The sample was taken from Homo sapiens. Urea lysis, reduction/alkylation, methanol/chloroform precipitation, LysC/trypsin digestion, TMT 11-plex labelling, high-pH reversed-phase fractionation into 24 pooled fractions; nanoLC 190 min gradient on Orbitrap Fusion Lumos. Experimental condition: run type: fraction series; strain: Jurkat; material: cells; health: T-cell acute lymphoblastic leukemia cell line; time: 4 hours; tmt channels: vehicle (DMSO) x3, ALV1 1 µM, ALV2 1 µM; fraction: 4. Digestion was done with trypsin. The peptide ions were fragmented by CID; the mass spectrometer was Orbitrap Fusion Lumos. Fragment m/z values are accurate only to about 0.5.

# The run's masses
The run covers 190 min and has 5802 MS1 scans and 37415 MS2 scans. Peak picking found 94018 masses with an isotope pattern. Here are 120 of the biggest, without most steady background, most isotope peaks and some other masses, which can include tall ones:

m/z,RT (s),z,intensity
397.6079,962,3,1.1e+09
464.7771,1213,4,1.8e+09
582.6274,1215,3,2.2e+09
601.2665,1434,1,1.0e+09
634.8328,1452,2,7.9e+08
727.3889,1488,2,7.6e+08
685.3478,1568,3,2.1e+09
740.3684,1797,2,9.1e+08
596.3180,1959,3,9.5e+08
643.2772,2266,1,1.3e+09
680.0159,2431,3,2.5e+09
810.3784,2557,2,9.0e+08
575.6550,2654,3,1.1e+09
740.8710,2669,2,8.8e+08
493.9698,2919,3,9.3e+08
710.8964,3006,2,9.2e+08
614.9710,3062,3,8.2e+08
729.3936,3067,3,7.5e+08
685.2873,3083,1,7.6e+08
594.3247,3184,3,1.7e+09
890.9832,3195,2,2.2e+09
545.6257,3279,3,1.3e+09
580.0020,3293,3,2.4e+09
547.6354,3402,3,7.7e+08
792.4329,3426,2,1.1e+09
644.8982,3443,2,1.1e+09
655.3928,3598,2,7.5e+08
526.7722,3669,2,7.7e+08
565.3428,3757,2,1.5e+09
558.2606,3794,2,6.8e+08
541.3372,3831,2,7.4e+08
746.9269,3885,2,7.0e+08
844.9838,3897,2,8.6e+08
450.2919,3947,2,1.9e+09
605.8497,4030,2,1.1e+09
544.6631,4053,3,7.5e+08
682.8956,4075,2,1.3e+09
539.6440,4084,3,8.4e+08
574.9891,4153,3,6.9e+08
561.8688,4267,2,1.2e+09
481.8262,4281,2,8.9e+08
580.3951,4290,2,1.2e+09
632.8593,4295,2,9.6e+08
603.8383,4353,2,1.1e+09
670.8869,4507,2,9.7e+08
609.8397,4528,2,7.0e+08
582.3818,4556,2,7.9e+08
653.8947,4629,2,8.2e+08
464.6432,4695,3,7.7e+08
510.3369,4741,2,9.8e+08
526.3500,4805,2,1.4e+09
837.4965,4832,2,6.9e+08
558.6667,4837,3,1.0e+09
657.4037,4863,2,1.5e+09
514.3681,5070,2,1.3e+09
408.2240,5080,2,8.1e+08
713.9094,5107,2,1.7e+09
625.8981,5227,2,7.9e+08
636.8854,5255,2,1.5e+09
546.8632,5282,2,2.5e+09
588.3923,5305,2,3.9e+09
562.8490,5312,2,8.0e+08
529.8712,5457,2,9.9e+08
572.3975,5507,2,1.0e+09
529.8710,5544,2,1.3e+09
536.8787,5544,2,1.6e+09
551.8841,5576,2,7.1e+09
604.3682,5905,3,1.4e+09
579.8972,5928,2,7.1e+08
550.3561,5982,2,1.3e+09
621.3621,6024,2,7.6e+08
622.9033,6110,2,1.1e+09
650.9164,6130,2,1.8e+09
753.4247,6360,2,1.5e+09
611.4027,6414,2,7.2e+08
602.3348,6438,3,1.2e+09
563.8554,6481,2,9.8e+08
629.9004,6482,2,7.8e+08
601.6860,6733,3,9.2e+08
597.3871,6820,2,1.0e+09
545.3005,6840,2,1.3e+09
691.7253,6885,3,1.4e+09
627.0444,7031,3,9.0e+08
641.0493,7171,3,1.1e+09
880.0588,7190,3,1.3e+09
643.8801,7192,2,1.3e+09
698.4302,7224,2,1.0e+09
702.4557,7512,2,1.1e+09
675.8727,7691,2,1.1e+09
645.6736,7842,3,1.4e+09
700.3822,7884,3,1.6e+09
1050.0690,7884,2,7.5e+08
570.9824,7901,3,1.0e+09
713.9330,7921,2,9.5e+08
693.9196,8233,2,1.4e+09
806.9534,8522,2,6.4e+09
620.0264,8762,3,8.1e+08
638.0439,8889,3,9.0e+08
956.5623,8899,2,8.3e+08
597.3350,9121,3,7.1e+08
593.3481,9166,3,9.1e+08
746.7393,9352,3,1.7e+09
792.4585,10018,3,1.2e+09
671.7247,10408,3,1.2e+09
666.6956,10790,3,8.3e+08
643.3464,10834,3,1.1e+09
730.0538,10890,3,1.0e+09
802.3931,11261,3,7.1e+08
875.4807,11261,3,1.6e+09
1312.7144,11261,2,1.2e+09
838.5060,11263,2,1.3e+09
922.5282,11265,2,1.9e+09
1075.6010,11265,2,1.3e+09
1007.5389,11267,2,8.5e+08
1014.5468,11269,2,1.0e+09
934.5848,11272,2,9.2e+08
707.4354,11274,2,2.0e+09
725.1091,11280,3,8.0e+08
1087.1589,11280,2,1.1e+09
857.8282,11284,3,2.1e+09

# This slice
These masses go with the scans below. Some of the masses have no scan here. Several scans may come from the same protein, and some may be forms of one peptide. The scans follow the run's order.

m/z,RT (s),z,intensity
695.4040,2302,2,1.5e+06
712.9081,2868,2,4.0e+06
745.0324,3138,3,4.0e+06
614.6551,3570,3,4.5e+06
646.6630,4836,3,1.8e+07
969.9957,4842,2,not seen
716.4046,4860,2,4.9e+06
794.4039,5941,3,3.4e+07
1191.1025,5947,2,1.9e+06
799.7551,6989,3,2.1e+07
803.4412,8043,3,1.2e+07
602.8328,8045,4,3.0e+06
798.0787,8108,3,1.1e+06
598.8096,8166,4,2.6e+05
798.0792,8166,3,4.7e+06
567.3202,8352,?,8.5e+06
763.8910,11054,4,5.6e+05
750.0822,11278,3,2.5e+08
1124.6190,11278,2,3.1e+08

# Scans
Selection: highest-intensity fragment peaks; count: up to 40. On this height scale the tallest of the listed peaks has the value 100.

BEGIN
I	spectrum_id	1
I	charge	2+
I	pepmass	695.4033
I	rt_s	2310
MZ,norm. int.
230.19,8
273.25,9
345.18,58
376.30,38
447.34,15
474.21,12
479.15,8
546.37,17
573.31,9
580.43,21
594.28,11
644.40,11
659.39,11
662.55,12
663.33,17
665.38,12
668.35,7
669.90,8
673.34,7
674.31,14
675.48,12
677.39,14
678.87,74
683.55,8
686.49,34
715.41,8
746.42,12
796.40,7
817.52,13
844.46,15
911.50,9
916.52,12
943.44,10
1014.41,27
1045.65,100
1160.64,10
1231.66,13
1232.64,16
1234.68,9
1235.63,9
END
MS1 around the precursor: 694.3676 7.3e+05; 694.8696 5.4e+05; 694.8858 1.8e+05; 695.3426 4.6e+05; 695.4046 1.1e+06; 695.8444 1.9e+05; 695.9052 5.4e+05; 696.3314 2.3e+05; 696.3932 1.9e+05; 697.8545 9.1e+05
Fragment assignments: 376.30 [y1]; 447.34 [y2]; 546.37 [y3]; 675.48 [y4]; 746.42 [y5]; 817.52 [y6]; 916.52 [y7]; 1045.65 [y8]; 345.18 [b1]; 474.21 [b2]; 573.31 [b3]; 644.40 [b4]; 715.41 [b5]; 844.46 [b6]; 943.44 [b7]; 1014.41 [b8]; 686.49 [precursor-H2O 2+]
ID: [TMT6plex]-N[Deamidated]EVAAEVAK[TMT6plex], 99%
Source protein: Methionine--tRNA ligase, cytoplasmic (MARS1, P56192)

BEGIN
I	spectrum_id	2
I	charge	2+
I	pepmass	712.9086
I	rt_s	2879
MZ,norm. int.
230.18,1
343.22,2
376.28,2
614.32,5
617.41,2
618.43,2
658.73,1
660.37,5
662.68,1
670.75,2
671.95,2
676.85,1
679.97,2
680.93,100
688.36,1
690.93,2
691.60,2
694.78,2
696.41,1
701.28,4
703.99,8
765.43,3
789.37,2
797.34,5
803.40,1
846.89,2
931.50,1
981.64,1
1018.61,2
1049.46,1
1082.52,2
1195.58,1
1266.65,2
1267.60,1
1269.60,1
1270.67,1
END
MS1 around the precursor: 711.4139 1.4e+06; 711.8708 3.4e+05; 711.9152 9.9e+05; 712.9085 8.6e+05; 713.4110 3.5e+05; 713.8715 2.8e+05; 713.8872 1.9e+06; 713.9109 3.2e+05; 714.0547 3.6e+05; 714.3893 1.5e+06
Fragment assignments: 376.28 [y1]; 765.43 [y4]; 1082.52 [y7]; 660.37 [b4]; 789.37 [b5]; 703.99 [precursor-H2O 2+]
ID: [TMT6plex]-ITTDEM[Oxidation]IK[TMT6plex], 90%
Source protein: Sister chromatid cohesion protein PDS5 homolog A (PDS5A, Q29RF7)

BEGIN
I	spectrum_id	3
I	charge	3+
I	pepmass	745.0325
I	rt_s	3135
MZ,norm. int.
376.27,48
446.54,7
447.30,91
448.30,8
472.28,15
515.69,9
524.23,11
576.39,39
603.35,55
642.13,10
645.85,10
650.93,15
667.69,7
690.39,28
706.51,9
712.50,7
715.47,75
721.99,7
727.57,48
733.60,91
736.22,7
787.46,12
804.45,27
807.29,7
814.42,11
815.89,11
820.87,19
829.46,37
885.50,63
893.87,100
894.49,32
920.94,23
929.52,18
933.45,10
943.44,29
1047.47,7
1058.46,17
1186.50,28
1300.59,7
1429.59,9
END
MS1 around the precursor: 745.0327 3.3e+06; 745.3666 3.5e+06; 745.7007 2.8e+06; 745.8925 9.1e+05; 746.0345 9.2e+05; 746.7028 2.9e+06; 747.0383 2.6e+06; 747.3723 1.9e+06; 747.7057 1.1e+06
Fragment assignments: 376.27 [y1]; 447.30 [y2]; 576.39 [y3]; 690.39 [y4]; 804.45 [y5]; 933.45 [y6]; 1047.47 [y7]; 524.23 [y7 2+]; 645.85 [y9 2+]; 815.89 [y12 2+]; 472.28 [b2]; 603.35 [b3]; 814.42 [b5]; 943.44 [b6]; 1058.46 [b7]; 1186.50 [b8]; 1300.59 [b9]; 650.93 [b9 2+]; 1429.59 [b10]; 715.47 [b10 2+]; 829.46 [b12 2+]; 893.87 [b13 2+]; 929.52 [b14 2+]; 787.46 [y5-NH3]; 706.51 [b10-H2O 2+]; 515.69 [y7-NH3 2+ or y7-H2O 2+]; 448.30 [y2 isotope]
ID: [TMT6plex]-LEMPNEDQNENNEAK[TMT6plex], 99%
Source protein: Pseudouridylate synthase RPUSD4, mitochondrial (RPUSD4, Q96CM3)

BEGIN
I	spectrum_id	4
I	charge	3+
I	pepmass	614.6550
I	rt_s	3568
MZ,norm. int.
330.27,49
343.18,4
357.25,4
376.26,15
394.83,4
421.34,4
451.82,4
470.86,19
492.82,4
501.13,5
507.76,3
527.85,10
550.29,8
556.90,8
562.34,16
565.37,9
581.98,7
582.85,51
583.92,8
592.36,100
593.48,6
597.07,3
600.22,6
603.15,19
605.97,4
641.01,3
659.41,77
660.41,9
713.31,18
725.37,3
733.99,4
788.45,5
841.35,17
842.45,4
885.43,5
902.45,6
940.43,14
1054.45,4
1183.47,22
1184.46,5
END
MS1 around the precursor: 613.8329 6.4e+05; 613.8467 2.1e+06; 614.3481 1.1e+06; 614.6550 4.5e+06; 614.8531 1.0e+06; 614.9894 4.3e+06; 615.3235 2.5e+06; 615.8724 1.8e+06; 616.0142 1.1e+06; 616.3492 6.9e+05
Fragment assignments: 376.26 [y1]; 562.34 [y2]; 659.41 [y3]; 330.27 [y3 2+]; 788.45 [y4]; 394.83 [y4 2+]; 902.45 [y5]; 451.82 [y5 2+]; 501.13 [y6 2+]; 565.37 [y7 2+]; 600.22 [b5]; 713.31 [b6]; 357.25 [b6 2+]; 841.35 [b7]; 421.34 [b7 2+]; 940.43 [b8]; 470.86 [b8 2+]; 1054.45 [b9]; 527.85 [b9 2+]; 1183.47 [b10]; 592.36 [b10 2+]; 641.01 [b11 2+]; 733.99 [b12 2+]; 885.43 [y5-NH3]; 660.41 [y3 isotope]; 842.45 [b7 isotope]; 1184.46 [b10 isotope]
ID: HGNQYIQVNEPWK[TMT6plex], 99%
Source protein: Methionine--tRNA ligase, cytoplasmic (MARS1, P56192)

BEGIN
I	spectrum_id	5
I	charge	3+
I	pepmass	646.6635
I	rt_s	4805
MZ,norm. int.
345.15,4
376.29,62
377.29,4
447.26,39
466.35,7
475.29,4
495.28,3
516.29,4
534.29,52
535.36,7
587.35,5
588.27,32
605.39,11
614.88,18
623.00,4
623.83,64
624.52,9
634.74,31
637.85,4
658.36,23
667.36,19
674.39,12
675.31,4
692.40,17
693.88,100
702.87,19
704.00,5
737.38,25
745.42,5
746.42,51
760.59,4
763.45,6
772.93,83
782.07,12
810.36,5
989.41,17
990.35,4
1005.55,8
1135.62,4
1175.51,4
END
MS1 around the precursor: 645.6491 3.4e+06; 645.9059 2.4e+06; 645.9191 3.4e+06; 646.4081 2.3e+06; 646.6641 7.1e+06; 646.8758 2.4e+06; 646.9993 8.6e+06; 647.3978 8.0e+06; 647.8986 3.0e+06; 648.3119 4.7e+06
Fragment assignments: 376.29 [y1]; 447.26 [y2]; 534.29 [y3]; 605.39 [y4]; 692.40 [y5]; 763.45 [y6]; 475.29 [y7 2+]; 989.41 [b6]; 495.28 [b6 2+]; 1175.51 [b7]; 588.27 [b7 2+]; 623.83 [b8 2+]; 667.36 [b9 2+]; 702.87 [b10 2+]; 746.42 [b11 2+]; 516.29 [y3-H2O]; 587.35 [y4-H2O]; 674.39 [y5-H2O]; 745.42 [y6-H2O]; 466.35 [y7-H2O 2+]; 614.88 [b8-H2O 2+]; 693.88 [b10-H2O 2+]; 737.38 [b11-H2O 2+]; 772.93 [b12-H2O 2+]; 658.36 [b9-H2O 2+ or b4-NH3]; 782.07 [b12 2+ or y12-H2O 2+]; 377.29 [y1 isotope]; 535.36 [y3 isotope]; 990.35 [b6 isotope]
ID: [TMT6plex]-QSDDWQWASASAK[TMT6plex], 99%
Source protein: HAUS augmin-like complex subunit 7 (HAUS7, Q99871)

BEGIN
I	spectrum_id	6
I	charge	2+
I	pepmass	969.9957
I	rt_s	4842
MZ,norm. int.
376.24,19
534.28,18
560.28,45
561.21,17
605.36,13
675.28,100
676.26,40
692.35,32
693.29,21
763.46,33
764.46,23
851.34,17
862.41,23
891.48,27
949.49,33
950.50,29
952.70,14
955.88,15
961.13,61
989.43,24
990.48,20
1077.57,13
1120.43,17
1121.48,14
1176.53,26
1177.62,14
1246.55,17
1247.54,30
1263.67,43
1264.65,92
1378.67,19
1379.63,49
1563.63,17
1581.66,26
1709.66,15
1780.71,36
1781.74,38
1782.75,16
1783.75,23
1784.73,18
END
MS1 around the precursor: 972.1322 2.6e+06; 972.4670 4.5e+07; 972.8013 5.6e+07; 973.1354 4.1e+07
Fragment assignments: 376.24 [y1]; 534.28 [y3]; 605.36 [y4]; 692.35 [y5]; 763.46 [y6]; 949.49 [y7]; 1077.57 [y8]; 1263.67 [y9]; 1378.67 [y10]; 560.28 [b3]; 675.28 [b4]; 989.43 [b6]; 1246.55 [b8]; 1563.63 [y12-NH3]; 561.21 [b3 isotope]; 676.26 [b4 isotope]
ID: [TMT6plex]-QSDDWQWASASAK[TMT6plex] via the M+1 peak, 75% or [TMT6plex]-Q[Deamidated]SDDWQWASASAK[TMT6plex], 20%
Source protein: HAUS augmin-like complex subunit 7 (HAUS7, Q99871)

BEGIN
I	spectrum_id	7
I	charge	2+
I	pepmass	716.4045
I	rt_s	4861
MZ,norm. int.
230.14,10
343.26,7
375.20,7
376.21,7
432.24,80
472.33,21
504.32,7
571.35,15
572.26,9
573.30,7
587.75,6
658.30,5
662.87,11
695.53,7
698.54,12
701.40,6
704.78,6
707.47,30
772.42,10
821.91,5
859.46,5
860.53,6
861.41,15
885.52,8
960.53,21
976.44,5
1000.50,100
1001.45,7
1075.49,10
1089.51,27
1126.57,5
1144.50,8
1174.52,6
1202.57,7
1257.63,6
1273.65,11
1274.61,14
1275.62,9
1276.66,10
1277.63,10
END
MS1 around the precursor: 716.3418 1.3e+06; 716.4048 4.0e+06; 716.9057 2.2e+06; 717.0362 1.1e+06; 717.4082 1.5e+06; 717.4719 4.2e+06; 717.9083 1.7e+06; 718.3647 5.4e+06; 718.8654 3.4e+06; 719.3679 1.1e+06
Fragment assignments: 375.20 [y3]; 432.24 [y4]; 861.41 [y8]; 960.53 [y9]; 1089.51 [y10]; 343.26 [b1]; 472.33 [b2]; 571.35 [b3]; 658.30 [b4]; 772.42 [b5]; 885.52 [b6]; 1000.50 [b7]; 1144.50 [b9]; 1257.63 [b10]; 1126.57 [b9-H2O]; 707.47 [precursor-H2O 2+]; 1001.45 [b7 isotope]
ID: [TMT6plex]-IEVSNLDGSLR, 99%
Source protein: Low-density lipoprotein receptor-related protein 6 (LRP6, O75581)

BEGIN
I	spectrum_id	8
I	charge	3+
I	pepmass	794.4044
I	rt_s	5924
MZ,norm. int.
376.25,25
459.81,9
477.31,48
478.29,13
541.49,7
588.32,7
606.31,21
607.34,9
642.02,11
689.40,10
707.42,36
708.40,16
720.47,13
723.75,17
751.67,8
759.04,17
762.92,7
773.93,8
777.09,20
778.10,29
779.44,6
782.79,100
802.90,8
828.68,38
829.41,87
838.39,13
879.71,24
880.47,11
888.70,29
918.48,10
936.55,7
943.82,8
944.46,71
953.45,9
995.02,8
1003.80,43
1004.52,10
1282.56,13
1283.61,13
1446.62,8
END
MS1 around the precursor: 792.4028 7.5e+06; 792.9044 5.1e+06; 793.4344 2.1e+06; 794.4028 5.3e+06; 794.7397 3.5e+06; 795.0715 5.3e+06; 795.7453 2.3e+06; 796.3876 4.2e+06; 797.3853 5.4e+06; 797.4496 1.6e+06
Fragment assignments: 376.25 [y1]; 477.31 [y2]; 606.31 [y3]; 707.42 [y4]; 936.55 [y7]; 720.47 [b4]; 1282.56 [b9]; 642.02 [b9 2+]; 723.75 [b10 2+]; 838.39 [b13 2+]; 888.70 [b14 2+]; 1003.80 [b16 2+]; 588.32 [y3-H2O]; 689.40 [y4-H2O]; 918.48 [y7-H2O]; 541.49 [y8-H2O 2+]; 828.68 [b13-H2O 2+]; 943.82 [b15-H2O 2+]; 478.29 [y2 isotope]; 708.40 [y4 isotope]
ID: [TMT6plex]-TLYLC[Carbamidomethyl]GTDEYGTATETK[TMT6plex], 99%
Source protein: Methionine--tRNA ligase, cytoplasmic (MARS1, P56192)

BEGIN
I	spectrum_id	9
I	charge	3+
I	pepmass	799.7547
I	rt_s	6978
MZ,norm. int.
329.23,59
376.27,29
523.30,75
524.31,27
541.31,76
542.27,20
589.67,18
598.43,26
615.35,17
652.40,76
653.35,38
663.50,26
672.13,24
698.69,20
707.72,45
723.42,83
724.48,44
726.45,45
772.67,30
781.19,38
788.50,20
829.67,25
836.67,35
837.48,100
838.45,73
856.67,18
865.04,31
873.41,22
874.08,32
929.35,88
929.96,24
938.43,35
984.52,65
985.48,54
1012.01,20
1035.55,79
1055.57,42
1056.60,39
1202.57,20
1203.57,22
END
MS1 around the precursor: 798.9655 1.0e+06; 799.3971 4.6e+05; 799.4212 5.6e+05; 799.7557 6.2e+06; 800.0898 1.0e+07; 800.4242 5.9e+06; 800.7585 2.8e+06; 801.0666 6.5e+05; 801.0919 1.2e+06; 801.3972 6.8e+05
Fragment assignments: 376.27 [y1]; 523.30 [y2]; 652.40 [y3]; 723.42 [y4]; 837.48 [y5]; 984.52 [y6]; 1055.57 [y7]; 1202.57 [y8]; 836.67 [y12 2+]; 726.45 [b5]; 598.43 [b9 2+]; 672.13 [b10 2+]; 707.72 [b11 2+]; 781.19 [b12 2+]; 873.41 [b14 2+]; 938.43 [b15 2+]; 698.69 [b11-H2O 2+ or b11-NH3 2+]; 524.31 [y2 isotope]; 653.35 [y3 isotope]; 724.48 [y4 isotope]
ID: VPDGK[TMT6plex]PENEFAFNAEFK[TMT6plex], 99%
Source protein: Inorganic pyrophosphatase (PPA1, Q15181)

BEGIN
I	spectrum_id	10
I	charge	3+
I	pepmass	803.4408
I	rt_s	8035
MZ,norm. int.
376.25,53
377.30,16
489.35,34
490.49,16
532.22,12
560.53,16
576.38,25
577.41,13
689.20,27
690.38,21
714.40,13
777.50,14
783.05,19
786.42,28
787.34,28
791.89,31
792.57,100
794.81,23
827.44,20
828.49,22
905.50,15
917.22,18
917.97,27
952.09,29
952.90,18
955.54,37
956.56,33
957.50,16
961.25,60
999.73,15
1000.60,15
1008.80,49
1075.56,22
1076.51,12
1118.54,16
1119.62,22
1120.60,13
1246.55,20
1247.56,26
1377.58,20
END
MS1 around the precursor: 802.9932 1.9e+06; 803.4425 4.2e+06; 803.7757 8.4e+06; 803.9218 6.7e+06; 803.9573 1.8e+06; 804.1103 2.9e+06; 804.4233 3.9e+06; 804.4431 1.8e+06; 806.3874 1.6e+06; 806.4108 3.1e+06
Fragment assignments: 376.25 [y1]; 489.35 [y2]; 576.38 [y3]; 690.38 [y4]; 905.50 [y6]; 791.89 [y11 2+]; 714.40 [b4]; 827.44 [b5]; 955.54 [b6]; 1118.54 [b7]; 1246.55 [b8]; 917.22 [b13 2+]; 786.42 [y5-H2O]; 787.34 [y5-NH3]; 377.30 [y1 isotope]
ID: [TMT6plex]-LELEIQYQEQTNNSLK[TMT6plex], 99%
Source protein: SKA complex subunit 1 (SKA1, Q96BD8)

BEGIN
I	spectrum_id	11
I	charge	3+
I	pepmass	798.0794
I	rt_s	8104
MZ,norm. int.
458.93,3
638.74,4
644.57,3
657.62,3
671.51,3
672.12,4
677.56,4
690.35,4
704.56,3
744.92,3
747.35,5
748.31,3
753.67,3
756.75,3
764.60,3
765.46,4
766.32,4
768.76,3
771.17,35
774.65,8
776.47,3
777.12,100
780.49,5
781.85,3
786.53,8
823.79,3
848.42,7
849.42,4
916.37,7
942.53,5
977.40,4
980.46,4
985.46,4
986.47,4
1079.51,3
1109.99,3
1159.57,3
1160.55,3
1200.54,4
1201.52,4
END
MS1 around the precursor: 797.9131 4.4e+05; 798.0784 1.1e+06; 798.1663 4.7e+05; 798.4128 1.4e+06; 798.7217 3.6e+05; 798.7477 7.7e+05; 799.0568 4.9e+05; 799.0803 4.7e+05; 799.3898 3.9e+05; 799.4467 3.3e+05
Fragment assignments: 747.35 [y6]; 848.42 [y7]; 985.46 [y8]; 1200.54 [y10]; 690.35 [b4]; 1079.51 [b7]; 748.31 [y6 isotope]; 849.42 [y7 isotope]; 1201.52 [y10 isotope]
ID: [TMT6plex]-DTPM[Oxidation]LLYLNTHTALEQMR, 99%
Source protein: Polyribonucleotide 5'-hydroxyl-kinase Clp1 (CLP1, Q92989)

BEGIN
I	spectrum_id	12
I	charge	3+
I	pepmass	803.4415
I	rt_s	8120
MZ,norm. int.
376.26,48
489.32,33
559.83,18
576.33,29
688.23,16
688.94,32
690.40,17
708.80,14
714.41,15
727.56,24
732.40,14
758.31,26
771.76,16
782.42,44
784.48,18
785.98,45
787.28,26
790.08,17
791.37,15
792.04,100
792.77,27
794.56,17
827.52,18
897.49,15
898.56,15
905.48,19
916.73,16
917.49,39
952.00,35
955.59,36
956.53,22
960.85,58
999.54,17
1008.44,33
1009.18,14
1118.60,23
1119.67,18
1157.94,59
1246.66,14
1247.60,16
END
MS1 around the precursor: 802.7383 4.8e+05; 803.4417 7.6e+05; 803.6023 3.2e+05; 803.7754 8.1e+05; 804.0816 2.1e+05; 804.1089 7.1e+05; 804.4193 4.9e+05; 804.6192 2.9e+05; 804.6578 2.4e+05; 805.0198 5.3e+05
The same precursor as scan 10. Shared peaks include that scan's b6, b7, b8, y1, y2, y3, y4 and y6.
Fragment assignments: 376.26 [y1]; 489.32 [y2]; 576.33 [y3]; 690.40 [y4]; 905.48 [y6]; 727.56 [y10 2+]; 791.37 [y11 2+]; 714.41 [b4]; 827.52 [b5]; 955.59 [b6]; 1118.60 [b7]; 559.83 [b7 2+]; 1246.66 [b8]; 688.23 [b9 2+]; 960.85 [b14 2+]; 782.42 [y11-H2O 2+]; 956.53 [b6 isotope]; 1119.67 [b7 isotope]
ID: [TMT6plex]-LELEIQYQEQTNNSLK[TMT6plex], 99%
Source protein: SKA complex subunit 1 (SKA1, Q96BD8)

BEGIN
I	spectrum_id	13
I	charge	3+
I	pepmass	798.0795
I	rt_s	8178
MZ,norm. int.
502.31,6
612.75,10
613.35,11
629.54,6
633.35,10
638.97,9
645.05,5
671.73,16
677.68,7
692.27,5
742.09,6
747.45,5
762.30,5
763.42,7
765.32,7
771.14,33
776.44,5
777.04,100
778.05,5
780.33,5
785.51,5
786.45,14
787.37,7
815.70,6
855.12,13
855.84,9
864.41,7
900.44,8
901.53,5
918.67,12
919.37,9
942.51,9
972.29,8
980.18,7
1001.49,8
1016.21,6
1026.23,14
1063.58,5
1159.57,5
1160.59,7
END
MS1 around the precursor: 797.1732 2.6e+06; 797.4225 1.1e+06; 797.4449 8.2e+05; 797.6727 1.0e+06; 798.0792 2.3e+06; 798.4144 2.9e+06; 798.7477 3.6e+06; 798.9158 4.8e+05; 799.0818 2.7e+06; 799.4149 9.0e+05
Fragment assignments: 692.27 [y5]; 763.42 [y6]; 864.41 [y7]; 1001.49 [y8]; 900.44 [b6]; 1063.58 [b7]; 901.53 [b6 isotope]
ID: [TMT6plex]-DTPMLLYLNTHTALEQM[Oxidation]R, 90%
Source protein: Polyribonucleotide 5'-hydroxyl-kinase Clp1 (CLP1, Q92989)

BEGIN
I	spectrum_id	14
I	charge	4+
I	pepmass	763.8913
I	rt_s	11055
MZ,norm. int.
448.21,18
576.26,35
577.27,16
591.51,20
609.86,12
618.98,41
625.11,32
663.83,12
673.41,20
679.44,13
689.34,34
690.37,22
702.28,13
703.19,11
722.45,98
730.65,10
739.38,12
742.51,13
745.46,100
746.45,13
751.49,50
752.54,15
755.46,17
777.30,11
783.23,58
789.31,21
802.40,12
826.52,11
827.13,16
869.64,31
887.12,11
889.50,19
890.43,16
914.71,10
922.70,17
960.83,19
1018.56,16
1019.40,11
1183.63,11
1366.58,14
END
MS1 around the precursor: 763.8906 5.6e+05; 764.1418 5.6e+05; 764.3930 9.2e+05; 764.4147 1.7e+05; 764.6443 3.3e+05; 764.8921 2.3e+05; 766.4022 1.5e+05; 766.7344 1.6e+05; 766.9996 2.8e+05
Fragment assignments: 448.21 [y3]; 576.26 [y4]; 689.34 [y5]; 802.40 [y6]; 889.50 [y7]; 1018.56 [y8]; 618.98 [y15 3+]; 742.51 [b11 2+]; 722.45 [b17 3+]; 826.52 [b20 3+]; 922.70 [b22 3+]; 591.51 [y9 2+ or b9-H2O 2+]; 577.27 [y4 isotope]; 1019.40 [y8 isotope]
ID: [TMT6plex]-VLSFTHPTSFHSAETYESLLQC[Carbamidomethyl]LR, 99%
Source protein: Sister chromatid cohesion protein PDS5 homolog A (PDS5A, Q29RF7)

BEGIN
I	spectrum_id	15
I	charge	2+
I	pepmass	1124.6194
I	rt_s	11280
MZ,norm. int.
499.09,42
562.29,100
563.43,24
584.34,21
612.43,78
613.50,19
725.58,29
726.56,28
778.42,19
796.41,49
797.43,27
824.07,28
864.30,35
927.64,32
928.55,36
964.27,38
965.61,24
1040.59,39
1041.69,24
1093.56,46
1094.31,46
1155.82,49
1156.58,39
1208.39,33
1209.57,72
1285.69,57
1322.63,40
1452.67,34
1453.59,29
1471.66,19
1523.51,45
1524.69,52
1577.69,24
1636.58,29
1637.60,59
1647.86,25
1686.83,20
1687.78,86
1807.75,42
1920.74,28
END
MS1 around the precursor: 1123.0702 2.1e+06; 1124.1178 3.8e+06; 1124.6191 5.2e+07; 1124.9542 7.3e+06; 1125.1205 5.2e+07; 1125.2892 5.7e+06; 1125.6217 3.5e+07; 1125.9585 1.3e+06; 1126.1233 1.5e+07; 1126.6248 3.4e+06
Fragment assignments: 562.29 [y2]; 964.27 [y6]; 1093.56 [y7]; 1208.39 [y8]; 1452.67 [y10]; 1523.51 [y11]; 1636.58 [y12]; 499.09 [b3]; 612.43 [b4]; 725.58 [b5]; 796.41 [b6]; 927.64 [b7]; 1040.59 [b8]; 1155.82 [b9]; 1686.83 [b14]; 584.34 [a4]; 778.42 [y4 or b6-H2O]; 563.43 [y2 isotope]; 613.50 [b4 isotope]; 797.43 [b6 isotope]; 1041.69 [b8 isotope]; 1453.59 [y10 isotope]; 1524.69 [y11 isotope]
ID: [TMT6plex]-VLGILAMIDEGETDWK[TMT6plex], 99%
Source protein: Inorganic pyrophosphatase (PPA1, Q15181)

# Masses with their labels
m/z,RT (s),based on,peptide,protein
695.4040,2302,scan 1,[TMT6plex]-N[Deamidated]EVAAEVAK[TMT6plex],MARS1
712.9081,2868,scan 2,[TMT6plex]-ITTDEM[Oxidation]IK[TMT6plex],PDS5A
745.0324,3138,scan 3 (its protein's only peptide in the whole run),[TMT6plex]-LEMPNEDQNENNEAK[TMT6plex],RPUSD4 (rests on one peptide)
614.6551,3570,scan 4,HGNQYIQVNEPWK[TMT6plex],MARS1
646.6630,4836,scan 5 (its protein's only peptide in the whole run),[TMT6plex]-QSDDWQWASASAK[TMT6plex],HAUS7 (rests on one peptide)
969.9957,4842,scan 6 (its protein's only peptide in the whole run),[TMT6plex]-QSDDWQWASASAK[TMT6plex] via the M+1 peak (uncertain),HAUS7 (rests on one peptide)
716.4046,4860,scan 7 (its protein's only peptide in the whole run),[TMT6plex]-IEVSNLDGSLR,LRP6 (rests on one peptide)
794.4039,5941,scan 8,[TMT6plex]-TLYLC[Carbamidomethyl]GTDEYGTATETK[TMT6plex],MARS1
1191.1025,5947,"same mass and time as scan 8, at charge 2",[TMT6plex]-TLYLC[Carbamidomethyl]GTDEYGTATETK[TMT6plex],MARS1
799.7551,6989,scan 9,VPDGK[TMT6plex]PENEFAFNAEFK[TMT6plex],PPA1
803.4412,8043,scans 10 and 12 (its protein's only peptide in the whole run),[TMT6plex]-LELEIQYQEQTNNSLK[TMT6plex],SKA1 (rests on one peptide)
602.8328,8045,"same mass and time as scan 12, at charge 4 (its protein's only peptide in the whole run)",[TMT6plex]-LELEIQYQEQTNNSLK[TMT6plex],SKA1 (rests on one peptide)
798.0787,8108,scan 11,[TMT6plex]-DTPM[Oxidation]LLYLNTHTALEQMR,CLP1
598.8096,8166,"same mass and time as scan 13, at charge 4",[TMT6plex]-DTPMLLYLNTHTALEQM[Oxidation]R,CLP1
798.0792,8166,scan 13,[TMT6plex]-DTPMLLYLNTHTALEQM[Oxidation]R,CLP1
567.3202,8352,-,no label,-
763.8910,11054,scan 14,[TMT6plex]-VLSFTHPTSFHSAETYESLLQC[Carbamidomethyl]LR,PDS5A
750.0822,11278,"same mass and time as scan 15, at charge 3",[TMT6plex]-VLGILAMIDEGETDWK[TMT6plex],PPA1
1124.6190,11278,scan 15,[TMT6plex]-VLGILAMIDEGETDWK[TMT6plex],PPA1

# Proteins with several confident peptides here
- Scans 1, 4 and 8: 3 peptides of Methionine--tRNA ligase, cytoplasmic (MARS1, P56192). These scans cover residues 305-321, 714-726 and 867-875 of its 900 residues.
- Scans 2 and 14: 2 peptides of Sister chromatid cohesion protein PDS5 homolog A (PDS5A, Q29RF7). These scans cover residues 36-43 and 665-688 of its 1337 residues.
- Scans 9 and 15: 2 peptides of Inorganic pyrophosphatase (PPA1, Q15181). These scans cover residues 140-155 and 195-211 of its 289 residues.